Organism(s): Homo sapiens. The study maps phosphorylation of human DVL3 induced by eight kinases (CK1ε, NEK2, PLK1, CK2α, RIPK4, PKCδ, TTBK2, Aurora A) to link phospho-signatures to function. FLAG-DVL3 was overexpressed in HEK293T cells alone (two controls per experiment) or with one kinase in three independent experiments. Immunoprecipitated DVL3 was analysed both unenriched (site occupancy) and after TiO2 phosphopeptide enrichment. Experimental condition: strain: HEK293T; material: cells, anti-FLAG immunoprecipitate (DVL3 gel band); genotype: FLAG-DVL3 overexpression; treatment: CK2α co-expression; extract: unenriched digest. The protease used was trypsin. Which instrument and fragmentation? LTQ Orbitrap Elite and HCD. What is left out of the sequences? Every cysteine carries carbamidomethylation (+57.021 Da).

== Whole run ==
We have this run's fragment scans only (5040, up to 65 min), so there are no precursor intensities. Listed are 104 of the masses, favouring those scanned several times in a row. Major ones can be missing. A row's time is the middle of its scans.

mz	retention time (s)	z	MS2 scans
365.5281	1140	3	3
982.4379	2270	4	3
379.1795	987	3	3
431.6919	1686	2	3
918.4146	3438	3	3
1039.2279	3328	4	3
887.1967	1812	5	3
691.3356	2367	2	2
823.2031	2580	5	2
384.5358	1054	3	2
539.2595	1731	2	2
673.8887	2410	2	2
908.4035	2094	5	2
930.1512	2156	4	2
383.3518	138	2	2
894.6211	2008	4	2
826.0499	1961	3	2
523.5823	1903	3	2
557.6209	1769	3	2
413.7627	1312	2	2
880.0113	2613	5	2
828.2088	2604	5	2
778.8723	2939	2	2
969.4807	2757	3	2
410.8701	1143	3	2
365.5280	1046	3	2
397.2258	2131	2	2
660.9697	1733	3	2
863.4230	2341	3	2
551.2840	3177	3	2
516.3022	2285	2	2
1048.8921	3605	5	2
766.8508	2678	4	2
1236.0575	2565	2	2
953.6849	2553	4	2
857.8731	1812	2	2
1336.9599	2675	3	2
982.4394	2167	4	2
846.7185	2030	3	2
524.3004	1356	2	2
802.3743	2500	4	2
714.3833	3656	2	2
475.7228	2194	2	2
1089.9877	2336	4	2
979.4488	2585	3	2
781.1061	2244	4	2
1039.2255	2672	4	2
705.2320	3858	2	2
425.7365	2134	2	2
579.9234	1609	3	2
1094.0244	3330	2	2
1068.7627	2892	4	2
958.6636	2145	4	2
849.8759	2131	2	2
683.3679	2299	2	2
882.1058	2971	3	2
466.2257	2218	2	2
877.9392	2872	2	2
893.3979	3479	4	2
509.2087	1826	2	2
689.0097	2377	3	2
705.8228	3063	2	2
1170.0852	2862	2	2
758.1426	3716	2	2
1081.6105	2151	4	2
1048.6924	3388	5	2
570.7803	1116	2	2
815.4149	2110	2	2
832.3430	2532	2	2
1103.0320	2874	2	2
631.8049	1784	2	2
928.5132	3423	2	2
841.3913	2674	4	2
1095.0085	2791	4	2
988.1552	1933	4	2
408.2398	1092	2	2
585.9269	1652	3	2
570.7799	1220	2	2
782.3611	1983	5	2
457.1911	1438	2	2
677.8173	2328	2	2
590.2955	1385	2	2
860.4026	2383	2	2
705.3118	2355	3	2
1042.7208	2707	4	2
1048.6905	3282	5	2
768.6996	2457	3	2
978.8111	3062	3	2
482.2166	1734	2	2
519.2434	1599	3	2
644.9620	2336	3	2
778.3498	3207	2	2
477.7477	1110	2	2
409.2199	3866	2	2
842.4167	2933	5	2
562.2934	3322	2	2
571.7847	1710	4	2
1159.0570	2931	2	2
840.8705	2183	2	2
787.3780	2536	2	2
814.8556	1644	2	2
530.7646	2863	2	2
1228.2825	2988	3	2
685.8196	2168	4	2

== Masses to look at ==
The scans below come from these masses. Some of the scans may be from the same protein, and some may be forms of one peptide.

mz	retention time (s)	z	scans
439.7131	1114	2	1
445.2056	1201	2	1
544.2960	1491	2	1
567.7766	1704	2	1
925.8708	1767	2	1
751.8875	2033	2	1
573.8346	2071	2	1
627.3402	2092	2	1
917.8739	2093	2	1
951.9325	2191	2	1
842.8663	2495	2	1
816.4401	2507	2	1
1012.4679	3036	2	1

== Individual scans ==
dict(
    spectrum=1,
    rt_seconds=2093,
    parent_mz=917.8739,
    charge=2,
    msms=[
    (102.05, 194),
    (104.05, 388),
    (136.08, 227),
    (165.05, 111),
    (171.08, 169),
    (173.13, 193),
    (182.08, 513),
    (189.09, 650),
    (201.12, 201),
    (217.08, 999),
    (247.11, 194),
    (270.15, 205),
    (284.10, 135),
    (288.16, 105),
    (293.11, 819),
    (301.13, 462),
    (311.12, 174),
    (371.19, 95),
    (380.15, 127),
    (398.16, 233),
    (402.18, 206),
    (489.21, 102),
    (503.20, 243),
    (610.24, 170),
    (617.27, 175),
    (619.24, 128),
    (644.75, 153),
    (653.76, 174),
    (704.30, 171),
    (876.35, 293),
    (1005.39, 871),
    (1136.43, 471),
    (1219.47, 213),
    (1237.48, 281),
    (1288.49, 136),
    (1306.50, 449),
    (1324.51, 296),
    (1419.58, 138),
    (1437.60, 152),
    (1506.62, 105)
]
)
Identified fragments: [(102.05, "E immonium"), (104.05, "M immonium"), (136.08, "Y immonium"), (171.08, "internal-TS-H2O"), (173.13, "internal-SL-CO"), (182.08, "y(1)"), (189.09, "internal-TS"), (201.12, "internal-SL"), (217.08, "internal-SE"), (270.15, "internal-SLS-H2O"), (288.16, "internal-SLS"), (293.11, "y(2)-H2O"), (301.13, "b(2)"), (311.12, "y(2)"), (380.15, "y(3)-H2O"), (398.16, "y(3)"), (402.18, "b(3)"), (489.21, "b(4)"), (503.20, "b(9)++"), (610.24, "b(11)-H2O++"), (617.27, "b(5)"), (619.24, "b(11)++"), (653.76, "b(12)-H2O++"), (704.30, "b(6)"), (876.35, "b(8)"), (1005.39, "b(9)"), (1136.43, "b(10)"), (1219.47, "b(11)-H2O"), (1237.48, "b(11)"), (1306.50, "b(12)-H2O"), (1324.51, "b(12)"), (1419.58, "b(13)-H2O"), (1437.60, "b(13)"), (1506.62, "b(14)-H2O")]
Putative peptide: YHTSQSGDEMTSLSEY (prob. 99%)
Source protein: Heat shock protein HSP 90-beta (HSP90AB1, P08238)

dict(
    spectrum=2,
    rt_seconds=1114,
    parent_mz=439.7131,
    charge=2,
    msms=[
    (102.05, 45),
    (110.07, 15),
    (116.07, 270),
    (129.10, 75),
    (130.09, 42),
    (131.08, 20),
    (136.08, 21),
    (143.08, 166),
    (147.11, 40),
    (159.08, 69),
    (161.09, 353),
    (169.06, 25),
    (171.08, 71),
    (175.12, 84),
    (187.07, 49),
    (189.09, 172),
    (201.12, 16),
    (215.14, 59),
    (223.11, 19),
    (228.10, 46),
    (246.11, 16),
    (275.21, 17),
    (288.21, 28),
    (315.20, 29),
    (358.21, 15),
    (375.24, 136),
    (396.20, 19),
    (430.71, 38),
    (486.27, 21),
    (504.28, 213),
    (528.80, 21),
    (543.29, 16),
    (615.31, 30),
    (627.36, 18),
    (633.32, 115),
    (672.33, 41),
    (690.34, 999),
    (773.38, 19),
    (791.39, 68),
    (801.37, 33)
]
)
Identified fragments: [(102.05, "E immonium"), (131.08, "internal-TG-CO"), (159.08, "internal-TG"), (161.09, "a(2)"), (169.06, "internal-GE-H2O"), (171.08, "b(2)-H2O"), (175.12, "y(1)"), (187.07, "internal-GE"), (189.09, "b(2)"), (201.12, "internal-SL"), (228.10, "b(3)-H2O"), (246.11, "b(3)"), (288.21, "y(2)"), (375.24, "y(3)"), (396.20, "y(7)++"), (430.71, "prec-H2O++"), (486.27, "y(4)-H2O"), (504.28, "y(4)"), (615.31, "y(5)-H2O"), (633.32, "y(5)"), (672.33, "y(6)-H2O"), (690.34, "y(6)"), (773.38, "y(7)-H2O"), (791.39, "y(7)")]
Putative peptide: STGEESLR (prob. 99%)
Source protein: Nucleolar complex protein 2 homolog (NOC2L, Q9Y3T9)

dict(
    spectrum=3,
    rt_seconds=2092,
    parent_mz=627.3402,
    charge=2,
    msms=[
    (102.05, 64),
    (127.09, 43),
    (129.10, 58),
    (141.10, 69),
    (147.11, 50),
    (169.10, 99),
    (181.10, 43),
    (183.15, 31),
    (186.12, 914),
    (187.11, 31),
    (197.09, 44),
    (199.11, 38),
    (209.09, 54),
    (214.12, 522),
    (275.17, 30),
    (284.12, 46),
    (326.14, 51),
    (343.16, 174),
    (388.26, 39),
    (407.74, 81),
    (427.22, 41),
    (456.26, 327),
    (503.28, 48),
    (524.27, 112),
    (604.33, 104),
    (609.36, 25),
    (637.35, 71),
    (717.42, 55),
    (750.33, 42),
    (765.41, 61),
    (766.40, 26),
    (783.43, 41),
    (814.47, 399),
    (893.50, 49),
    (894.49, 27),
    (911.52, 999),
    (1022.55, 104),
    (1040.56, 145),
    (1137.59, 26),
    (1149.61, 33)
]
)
Identified fragments: [(102.05, "E immonium"), (129.10, "y(1)-H2O"), (147.11, "y(1)"), (186.12, "a(2)"), (197.09, "b(2)-NH3"), (214.12, "b(2)"), (275.17, "y(2)"), (326.14, "b(3)-NH3"), (343.16, "b(3)"), (388.26, "y(3)"), (407.74, "y(7)++"), (427.22, "internal-PLTD"), (456.26, "y(8)++"), (503.28, "y(4)"), (524.27, "internal-PPLTD"), (604.33, "y(5)"), (637.35, "internal-PPLTDL"), (717.42, "y(6)"), (814.47, "y(7)"), (893.50, "y(8)-H2O"), (894.49, "y(8)-NH3"), (911.52, "y(8)"), (1022.55, "y(9)-H2O"), (1040.56, "y(9)")]
Putative peptide: NVEPPLTDLQK (prob. 99%)
Source protein: Cell division cycle 5-like protein (CDC5L, Q99459)

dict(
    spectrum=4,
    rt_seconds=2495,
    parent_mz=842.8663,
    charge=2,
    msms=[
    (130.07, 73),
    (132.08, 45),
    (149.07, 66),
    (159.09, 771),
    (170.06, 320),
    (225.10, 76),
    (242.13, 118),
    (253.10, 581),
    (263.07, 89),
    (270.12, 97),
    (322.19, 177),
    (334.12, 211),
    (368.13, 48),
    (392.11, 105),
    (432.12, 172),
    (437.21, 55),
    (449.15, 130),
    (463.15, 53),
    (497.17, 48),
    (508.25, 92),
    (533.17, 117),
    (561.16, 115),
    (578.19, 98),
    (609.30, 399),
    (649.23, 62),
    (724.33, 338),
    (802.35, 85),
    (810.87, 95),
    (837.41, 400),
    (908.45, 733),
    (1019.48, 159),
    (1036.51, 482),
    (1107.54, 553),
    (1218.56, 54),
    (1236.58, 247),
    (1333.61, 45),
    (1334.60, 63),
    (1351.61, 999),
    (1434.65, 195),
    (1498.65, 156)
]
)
Identified fragments: [(159.09, "W immonium"), (263.07, "internal-M[Oxidation]D"), (270.12, "b(2)-CH4SO"), (322.19, "y(2)"), (334.12, "b(2)"), (392.11, "internal-M[Oxidation]DE"), (437.21, "y(3)"), (449.15, "b(3)"), (463.15, "internal-M[Oxidation]DEA"), (508.25, "y(4)"), (578.19, "b(4)"), (609.30, "y(5)"), (649.23, "b(5)"), (724.33, "y(6)"), (810.87, "prec-CH4SO++"), (837.41, "y(7)"), (908.45, "y(8)"), (1019.48, "y(9)-NH3"), (1036.51, "y(9)"), (1107.54, "y(10)"), (1236.58, "y(11)"), (1333.61, "y(12)-H2O"), (1351.61, "y(12)"), (1434.65, "y(13)-CH4SO"), (1498.65, "y(13)")]
Putative peptide: WM[Oxidation]DEAQALDTADRF (prob. 99%)
Source protein: N-alpha-acetyltransferase 15, NatA auxiliary subunit (NAA15, Q9BXJ9)

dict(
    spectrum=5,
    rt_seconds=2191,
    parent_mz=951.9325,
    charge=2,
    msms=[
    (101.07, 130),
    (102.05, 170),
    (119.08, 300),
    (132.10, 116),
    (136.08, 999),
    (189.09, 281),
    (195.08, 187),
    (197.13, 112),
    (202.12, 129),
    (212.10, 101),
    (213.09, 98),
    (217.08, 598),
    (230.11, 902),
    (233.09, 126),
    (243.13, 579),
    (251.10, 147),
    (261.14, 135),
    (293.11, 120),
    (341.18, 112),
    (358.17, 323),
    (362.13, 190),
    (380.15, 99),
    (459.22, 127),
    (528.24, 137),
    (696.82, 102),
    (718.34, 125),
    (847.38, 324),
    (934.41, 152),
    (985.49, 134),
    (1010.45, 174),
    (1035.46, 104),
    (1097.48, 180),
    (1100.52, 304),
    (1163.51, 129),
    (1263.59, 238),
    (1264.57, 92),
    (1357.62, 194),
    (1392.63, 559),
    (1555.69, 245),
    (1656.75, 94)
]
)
Identified fragments: [(101.07, "Q immonium"), (102.05, "E immonium"), (132.10, "y(1)"), (136.08, "Y immonium"), (189.09, "internal-TS"), (202.12, "a(2)"), (212.10, "b(2)-H2O"), (213.09, "b(2)-NH3"), (217.08, "internal-SE"), (230.11, "b(2)"), (233.09, "internal-YS-H2O"), (243.13, "y(2)-H2O"), (251.10, "internal-YS"), (261.14, "y(2)"), (293.11, "internal-YE"), (341.18, "internal-PDK"), (358.17, "b(3)"), (362.13, "internal-EYS-H2O"), (380.15, "internal-EYS"), (459.22, "b(4)"), (528.24, "b(5)-H2O"), (696.82, "b(12)++"), (718.34, "internal-PDKVDY"), (985.49, "b(9)"), (1100.52, "b(10)"), (1263.59, "b(11)"), (1357.62, "y(11)"), (1392.63, "b(12)"), (1555.69, "b(13)"), (1656.75, "y(14)-NH3")]
Putative peptide: TQQTSPDKVDYEYSEL (prob. 99%)
Source protein: N-alpha-acetyltransferase 15, NatA auxiliary subunit (NAA15, Q9BXJ9)

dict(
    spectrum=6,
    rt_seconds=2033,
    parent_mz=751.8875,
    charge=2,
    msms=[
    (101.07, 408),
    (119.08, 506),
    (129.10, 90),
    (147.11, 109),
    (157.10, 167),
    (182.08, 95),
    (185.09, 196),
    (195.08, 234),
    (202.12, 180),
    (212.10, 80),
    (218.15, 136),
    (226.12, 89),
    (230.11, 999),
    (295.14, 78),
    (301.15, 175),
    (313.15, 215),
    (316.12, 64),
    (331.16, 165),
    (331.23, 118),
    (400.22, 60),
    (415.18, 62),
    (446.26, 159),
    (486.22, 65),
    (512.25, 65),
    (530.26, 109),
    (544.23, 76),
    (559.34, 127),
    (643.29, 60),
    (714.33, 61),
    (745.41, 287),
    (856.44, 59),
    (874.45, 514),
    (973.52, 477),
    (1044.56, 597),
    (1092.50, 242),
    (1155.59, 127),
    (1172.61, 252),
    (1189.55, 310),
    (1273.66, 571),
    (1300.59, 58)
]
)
Identified fragments: [(101.07, "Q immonium"), (129.10, "y(1)-H2O"), (147.11, "y(1)"), (202.12, "a(2)"), (212.10, "b(2)-H2O"), (218.15, "y(2)"), (230.11, "b(2)"), (301.15, "internal-TQA"), (313.15, "b(3)-H2O"), (316.12, "internal-EGE"), (331.16, "b(3)"), (331.23, "y(3)"), (400.22, "internal-TQAV"), (415.18, "internal-VEGE"), (446.26, "y(4)"), (512.25, "b(5)-H2O"), (530.26, "b(5)"), (559.34, "y(5)"), (745.41, "y(7)"), (856.44, "y(8)-H2O"), (874.45, "y(8)"), (973.52, "y(9)"), (1044.56, "y(10)"), (1155.59, "y(11)-NH3"), (1172.61, "y(11)"), (1273.66, "y(12)")]
Putative peptide: TQTQAVEGEIDLAK (prob. 99%)
Source protein: DNA replication licensing factor MCM5 (MCM5, P33992)

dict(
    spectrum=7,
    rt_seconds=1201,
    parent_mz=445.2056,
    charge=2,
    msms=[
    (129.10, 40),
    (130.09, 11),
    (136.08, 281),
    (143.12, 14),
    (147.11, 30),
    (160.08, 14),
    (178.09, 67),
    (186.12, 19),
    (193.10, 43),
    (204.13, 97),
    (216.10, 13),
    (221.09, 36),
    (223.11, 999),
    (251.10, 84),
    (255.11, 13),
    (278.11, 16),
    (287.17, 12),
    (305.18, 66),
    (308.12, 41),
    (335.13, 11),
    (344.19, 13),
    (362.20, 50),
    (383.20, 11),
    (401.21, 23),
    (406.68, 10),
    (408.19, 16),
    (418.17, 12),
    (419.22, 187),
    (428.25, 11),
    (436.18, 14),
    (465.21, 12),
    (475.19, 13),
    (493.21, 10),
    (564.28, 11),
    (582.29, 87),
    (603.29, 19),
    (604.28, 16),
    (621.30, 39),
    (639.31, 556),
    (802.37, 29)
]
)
Identified fragments: [(129.10, "y(1)-H2O"), (130.09, "y(1)-NH3"), (136.08, "Y immonium"), (147.11, "y(1)"), (186.12, "y(2)-H2O"), (193.10, "internal-YG-CO"), (204.13, "y(2)"), (216.10, "internal-GGT"), (221.09, "internal-YG"), (223.11, "a(2)"), (251.10, "b(2)"), (278.11, "internal-GYG"), (287.17, "y(3)-H2O"), (305.18, "y(3)"), (308.12, "b(3)"), (335.13, "internal-GYGG"), (344.19, "y(4)-H2O"), (362.20, "y(4)"), (401.21, "y(5)-H2O"), (419.22, "y(5)"), (564.28, "y(6)-H2O"), (582.29, "y(6)"), (621.30, "y(7)-H2O"), (639.31, "y(7)"), (802.37, "y(8)")]
Putative peptide: SYGYGGTGK (prob. 99%)
Source protein: Heterogeneous nuclear ribonucleoprotein U-like protein 1 (HNRNPUL1, Q9BUJ2)

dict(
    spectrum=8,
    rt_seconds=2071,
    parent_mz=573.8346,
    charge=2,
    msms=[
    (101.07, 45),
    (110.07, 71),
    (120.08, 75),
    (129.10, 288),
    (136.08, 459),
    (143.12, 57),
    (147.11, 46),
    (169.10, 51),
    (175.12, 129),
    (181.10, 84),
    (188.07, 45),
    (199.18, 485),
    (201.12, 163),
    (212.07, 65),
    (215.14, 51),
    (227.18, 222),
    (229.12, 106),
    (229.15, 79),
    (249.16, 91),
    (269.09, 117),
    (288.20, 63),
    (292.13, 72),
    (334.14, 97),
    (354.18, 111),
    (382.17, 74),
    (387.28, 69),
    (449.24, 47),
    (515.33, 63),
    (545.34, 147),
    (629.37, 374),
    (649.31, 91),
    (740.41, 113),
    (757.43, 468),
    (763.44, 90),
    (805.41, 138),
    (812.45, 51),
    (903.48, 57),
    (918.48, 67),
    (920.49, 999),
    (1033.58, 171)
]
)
Identified fragments: [(101.07, "Q immonium"), (136.08, "Y immonium"), (175.12, "y(1)"), (199.18, "a(2)"), (227.18, "b(2)"), (288.20, "y(2)"), (292.13, "internal-YQ"), (387.28, "y(3)"), (515.33, "y(4)"), (629.37, "y(5)"), (740.41, "y(6)-NH3"), (757.43, "y(6)"), (903.48, "y(7)-NH3"), (920.49, "y(7)"), (1033.58, "y(8)")]
Putative peptide: LLYQNQVLR (prob. 99%)
Source protein: N-alpha-acetyltransferase 15, NatA auxiliary subunit (NAA15, Q9BXJ9)

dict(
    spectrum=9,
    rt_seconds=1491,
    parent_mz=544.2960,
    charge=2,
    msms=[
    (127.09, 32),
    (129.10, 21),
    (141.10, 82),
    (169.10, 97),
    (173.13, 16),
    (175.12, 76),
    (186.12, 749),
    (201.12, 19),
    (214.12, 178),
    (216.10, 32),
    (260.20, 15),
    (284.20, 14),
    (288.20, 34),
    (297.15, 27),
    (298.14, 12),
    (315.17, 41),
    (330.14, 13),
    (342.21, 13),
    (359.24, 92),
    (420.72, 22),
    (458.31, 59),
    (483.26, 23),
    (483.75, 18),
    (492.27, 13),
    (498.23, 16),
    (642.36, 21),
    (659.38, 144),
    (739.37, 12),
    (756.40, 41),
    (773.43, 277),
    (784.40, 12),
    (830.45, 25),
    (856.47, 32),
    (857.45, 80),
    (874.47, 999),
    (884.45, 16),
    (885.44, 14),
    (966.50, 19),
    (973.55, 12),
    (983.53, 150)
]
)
Identified fragments: [(173.13, "internal-VT-CO"), (175.12, "y(1)"), (186.12, "a(2)"), (201.12, "internal-VT"), (214.12, "b(2)"), (216.10, "internal-TN"), (284.20, "internal-VAL"), (288.20, "y(2)"), (297.15, "b(3)-H2O"), (298.14, "b(3)-NH3"), (315.17, "b(3)"), (330.14, "internal-TNN"), (342.21, "y(3)-NH3"), (359.24, "y(3)"), (458.31, "y(4)"), (642.36, "y(6)-NH3"), (659.38, "y(6)"), (756.40, "y(7)-NH3"), (773.43, "y(7)"), (856.47, "y(8)-H2O"), (857.45, "y(8)-NH3"), (874.47, "y(8)"), (973.55, "y(9)")]
Putative peptide: NVTNNSVALR (prob. 99%)
Source protein: Cell division cycle 5-like protein (CDC5L, Q99459)

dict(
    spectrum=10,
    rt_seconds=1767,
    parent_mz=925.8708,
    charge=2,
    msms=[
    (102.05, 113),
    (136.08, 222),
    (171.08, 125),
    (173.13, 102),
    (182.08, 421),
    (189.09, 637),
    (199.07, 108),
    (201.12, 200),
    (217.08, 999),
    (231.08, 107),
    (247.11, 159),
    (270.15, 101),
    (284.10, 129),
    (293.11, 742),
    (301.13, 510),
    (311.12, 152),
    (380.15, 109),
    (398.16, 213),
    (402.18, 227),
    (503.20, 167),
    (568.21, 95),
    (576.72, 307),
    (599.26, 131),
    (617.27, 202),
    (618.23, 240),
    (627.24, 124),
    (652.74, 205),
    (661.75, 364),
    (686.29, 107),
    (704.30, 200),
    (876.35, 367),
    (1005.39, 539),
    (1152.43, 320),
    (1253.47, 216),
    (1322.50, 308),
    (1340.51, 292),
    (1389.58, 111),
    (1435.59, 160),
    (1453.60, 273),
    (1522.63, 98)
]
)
Compared with scan 1, this peptide measures about 15.99 Da heavier. The peaks in common include scan 1's b(5), b(6), b(8), b(9), b(9)++, y(1), y(2) and y(3). Shifted by that mass, divided by the ion's charge: that scan's b(10) to 1152.43, b(11) to 1253.47, b(11)++ to 627.24, b(12) to 1340.51, b(13) to 1453.60.
Identified fragments: [(102.05, "E immonium"), (136.08, "Y immonium"), (171.08, "internal-TS-H2O"), (173.13, "internal-SL-CO"), (182.08, "y(1)"), (189.09, "internal-TS"), (199.07, "internal-SE-H2O"), (201.12, "internal-SL"), (217.08, "internal-SE"), (293.11, "y(2)-H2O"), (301.13, "b(2)"), (311.12, "y(2)"), (380.15, "y(3)-H2O"), (398.16, "y(3)"), (402.18, "b(3)"), (503.20, "b(9)++"), (576.72, "b(10)++"), (599.26, "b(5)-H2O"), (617.27, "b(5)"), (618.23, "b(11)-H2O++"), (627.24, "b(11)++"), (661.75, "b(12)-H2O++"), (686.29, "b(6)-H2O"), (704.30, "b(6)"), (876.35, "b(8)"), (1005.39, "b(9)"), (1152.43, "b(10)"), (1253.47, "b(11)"), (1322.50, "b(12)-H2O"), (1340.51, "b(12)"), (1435.59, "b(13)-H2O"), (1453.60, "b(13)")]
Putative peptide: YHTSQSGDEM[Oxidation]TSLSEY (prob. 99%)
Source protein: Heat shock protein HSP 90-beta (HSP90AB1, P08238)

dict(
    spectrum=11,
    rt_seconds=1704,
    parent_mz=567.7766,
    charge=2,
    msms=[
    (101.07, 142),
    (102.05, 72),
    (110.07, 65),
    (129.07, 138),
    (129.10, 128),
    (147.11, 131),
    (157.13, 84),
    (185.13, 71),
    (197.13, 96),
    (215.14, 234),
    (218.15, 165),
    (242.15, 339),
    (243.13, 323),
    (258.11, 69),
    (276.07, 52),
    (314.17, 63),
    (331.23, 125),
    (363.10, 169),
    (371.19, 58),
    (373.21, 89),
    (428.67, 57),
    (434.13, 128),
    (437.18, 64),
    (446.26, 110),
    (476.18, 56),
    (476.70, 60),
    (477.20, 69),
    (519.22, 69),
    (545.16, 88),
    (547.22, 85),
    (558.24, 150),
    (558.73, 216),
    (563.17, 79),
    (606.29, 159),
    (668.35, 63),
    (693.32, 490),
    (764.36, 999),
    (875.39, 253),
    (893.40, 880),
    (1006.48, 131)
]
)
Identified fragments: [(101.07, "a(2)"), (102.05, "E immonium"), (129.07, "b(2)"), (129.10, "y(1)-H2O"), (147.11, "y(1)"), (157.13, "internal-AL-CO"), (185.13, "internal-AL"), (215.14, "internal-LE-CO"), (218.15, "y(2)"), (242.15, "b(3)"), (243.13, "internal-LE"), (276.07, "internal-CD"), (314.17, "internal-ALE"), (331.23, "y(3)"), (363.10, "internal-SCD"), (371.19, "b(4)"), (434.13, "internal-ASCD"), (446.26, "y(4)"), (476.18, "internal-SCDL"), (606.29, "y(5)"), (693.32, "y(6)"), (764.36, "y(7)"), (875.39, "y(8)-H2O"), (893.40, "y(8)"), (1006.48, "y(9)")]
Putative peptide: GALEASCDLAK (prob. 99%)
Source protein: Ribonucleoside-diphosphate reductase large subunit (RRM1, P23921)

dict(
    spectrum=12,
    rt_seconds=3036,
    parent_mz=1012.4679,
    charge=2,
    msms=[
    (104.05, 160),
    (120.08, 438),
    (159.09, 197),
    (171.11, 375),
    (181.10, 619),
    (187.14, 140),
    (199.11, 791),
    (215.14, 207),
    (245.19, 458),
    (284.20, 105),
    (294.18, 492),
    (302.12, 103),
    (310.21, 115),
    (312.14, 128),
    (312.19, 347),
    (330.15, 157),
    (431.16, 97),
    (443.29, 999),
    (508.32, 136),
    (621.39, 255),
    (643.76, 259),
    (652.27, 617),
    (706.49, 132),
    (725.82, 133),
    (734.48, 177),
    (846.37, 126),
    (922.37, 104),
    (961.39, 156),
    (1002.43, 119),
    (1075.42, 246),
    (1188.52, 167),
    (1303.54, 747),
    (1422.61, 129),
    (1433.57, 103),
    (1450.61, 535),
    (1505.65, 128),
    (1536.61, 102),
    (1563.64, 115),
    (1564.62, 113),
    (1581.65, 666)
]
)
Identified fragments: [(104.05, "M immonium"), (120.08, "F immonium"), (159.09, "W immonium"), (171.11, "internal-PT-CO"), (181.10, "internal-PT-H2O"), (187.14, "internal-TI-CO"), (199.11, "internal-PT"), (215.14, "internal-TI"), (245.19, "y(2)"), (294.18, "internal-PTI-H2O"), (302.12, "b(2)"), (312.19, "internal-PTI"), (330.15, "internal-MPT"), (431.16, "b(3)"), (443.29, "y(4)"), (643.76, "b(11)-NH3++"), (652.27, "b(11)++"), (725.82, "b(12)++"), (846.37, "b(7)"), (961.39, "b(8)"), (1075.42, "b(9)"), (1188.52, "b(10)"), (1303.54, "b(11)"), (1422.61, "a(12)"), (1433.57, "b(12)-NH3"), (1450.61, "b(12)"), (1563.64, "b(13)-H2O"), (1564.62, "b(13)-NH3"), (1581.65, "b(13)")]
Putative peptide: WDETKGEDNIDFMPTIL (prob. 99%)
Source protein: DNA replication licensing factor MCM5 (MCM5, P33992)

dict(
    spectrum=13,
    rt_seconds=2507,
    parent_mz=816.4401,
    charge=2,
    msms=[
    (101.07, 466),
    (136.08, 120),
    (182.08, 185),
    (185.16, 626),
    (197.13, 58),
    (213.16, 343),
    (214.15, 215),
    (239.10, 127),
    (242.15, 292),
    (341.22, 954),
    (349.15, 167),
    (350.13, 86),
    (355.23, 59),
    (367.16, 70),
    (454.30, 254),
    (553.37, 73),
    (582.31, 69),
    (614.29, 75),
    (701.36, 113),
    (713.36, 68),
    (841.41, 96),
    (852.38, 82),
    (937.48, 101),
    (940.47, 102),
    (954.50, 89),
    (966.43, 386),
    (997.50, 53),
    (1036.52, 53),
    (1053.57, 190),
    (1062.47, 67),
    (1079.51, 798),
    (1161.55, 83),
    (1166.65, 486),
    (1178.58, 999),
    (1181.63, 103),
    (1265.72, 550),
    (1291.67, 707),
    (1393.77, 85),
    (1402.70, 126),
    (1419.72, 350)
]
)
Identified fragments: [(101.07, "Q immonium"), (136.08, "Y immonium"), (182.08, "y(1)"), (185.16, "a(2)"), (213.16, "b(2)"), (214.15, "internal-IQ-CO"), (239.10, "y(2)"), (242.15, "internal-IQ"), (341.22, "b(3)"), (349.15, "y(3)-H2O"), (350.13, "y(3)-NH3"), (355.23, "internal-IQI"), (367.16, "y(3)"), (454.30, "b(4)"), (553.37, "b(5)"), (701.36, "y(12)-H2O++"), (966.43, "y(8)"), (1062.47, "y(9)-NH3"), (1079.51, "y(9)"), (1161.55, "y(10)-NH3"), (1166.65, "b(10)"), (1178.58, "y(10)"), (1265.72, "b(11)"), (1291.67, "y(11)"), (1393.77, "b(12)"), (1402.70, "y(12)-NH3"), (1419.72, "y(12)")]
Putative peptide: VIQIVINRDDVQGY (prob. 99%)
Source protein: AP-2 complex subunit alpha-2 (AP2A2, O94973)

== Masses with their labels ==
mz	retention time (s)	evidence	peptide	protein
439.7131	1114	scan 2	STGEESLR	NOC2L
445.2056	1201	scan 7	SYGYGGTGK	HNRNPUL1
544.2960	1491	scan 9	NVTNNSVALR	CDC5L
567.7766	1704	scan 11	GALEASCDLAK	RRM1
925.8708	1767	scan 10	YHTSQSGDEM[Oxidation]TSLSEY	HSP90AB1
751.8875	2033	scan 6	TQTQAVEGEIDLAK	MCM5
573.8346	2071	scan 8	LLYQNQVLR	NAA15
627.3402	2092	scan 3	NVEPPLTDLQK	CDC5L
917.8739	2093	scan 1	YHTSQSGDEMTSLSEY	HSP90AB1
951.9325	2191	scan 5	TQQTSPDKVDYEYSEL	NAA15
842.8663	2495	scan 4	WM[Oxidation]DEAQALDTADRF	NAA15
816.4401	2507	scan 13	VIQIVINRDDVQGY	AP2A2
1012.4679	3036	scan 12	WDETKGEDNIDFMPTIL	MCM5

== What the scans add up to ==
- Scans 3 and 9: 2 peptides of Cell division cycle 5-like protein (CDC5L, Q99459). These scans cover residues 342-351 and 560-570 of its 802 residues.
- Scans 4, 5 and 8: 3 peptides of N-alpha-acetyltransferase 15, NatA auxiliary subunit (NAA15, Q9BXJ9). These scans cover residues 177-201 and 430-443 of its 866 residues.
- Scans 6 and 12: 2 peptides of DNA replication licensing factor MCM5 (MCM5, P33992). These scans cover residues 495-511 and 545-558 of its 734 residues.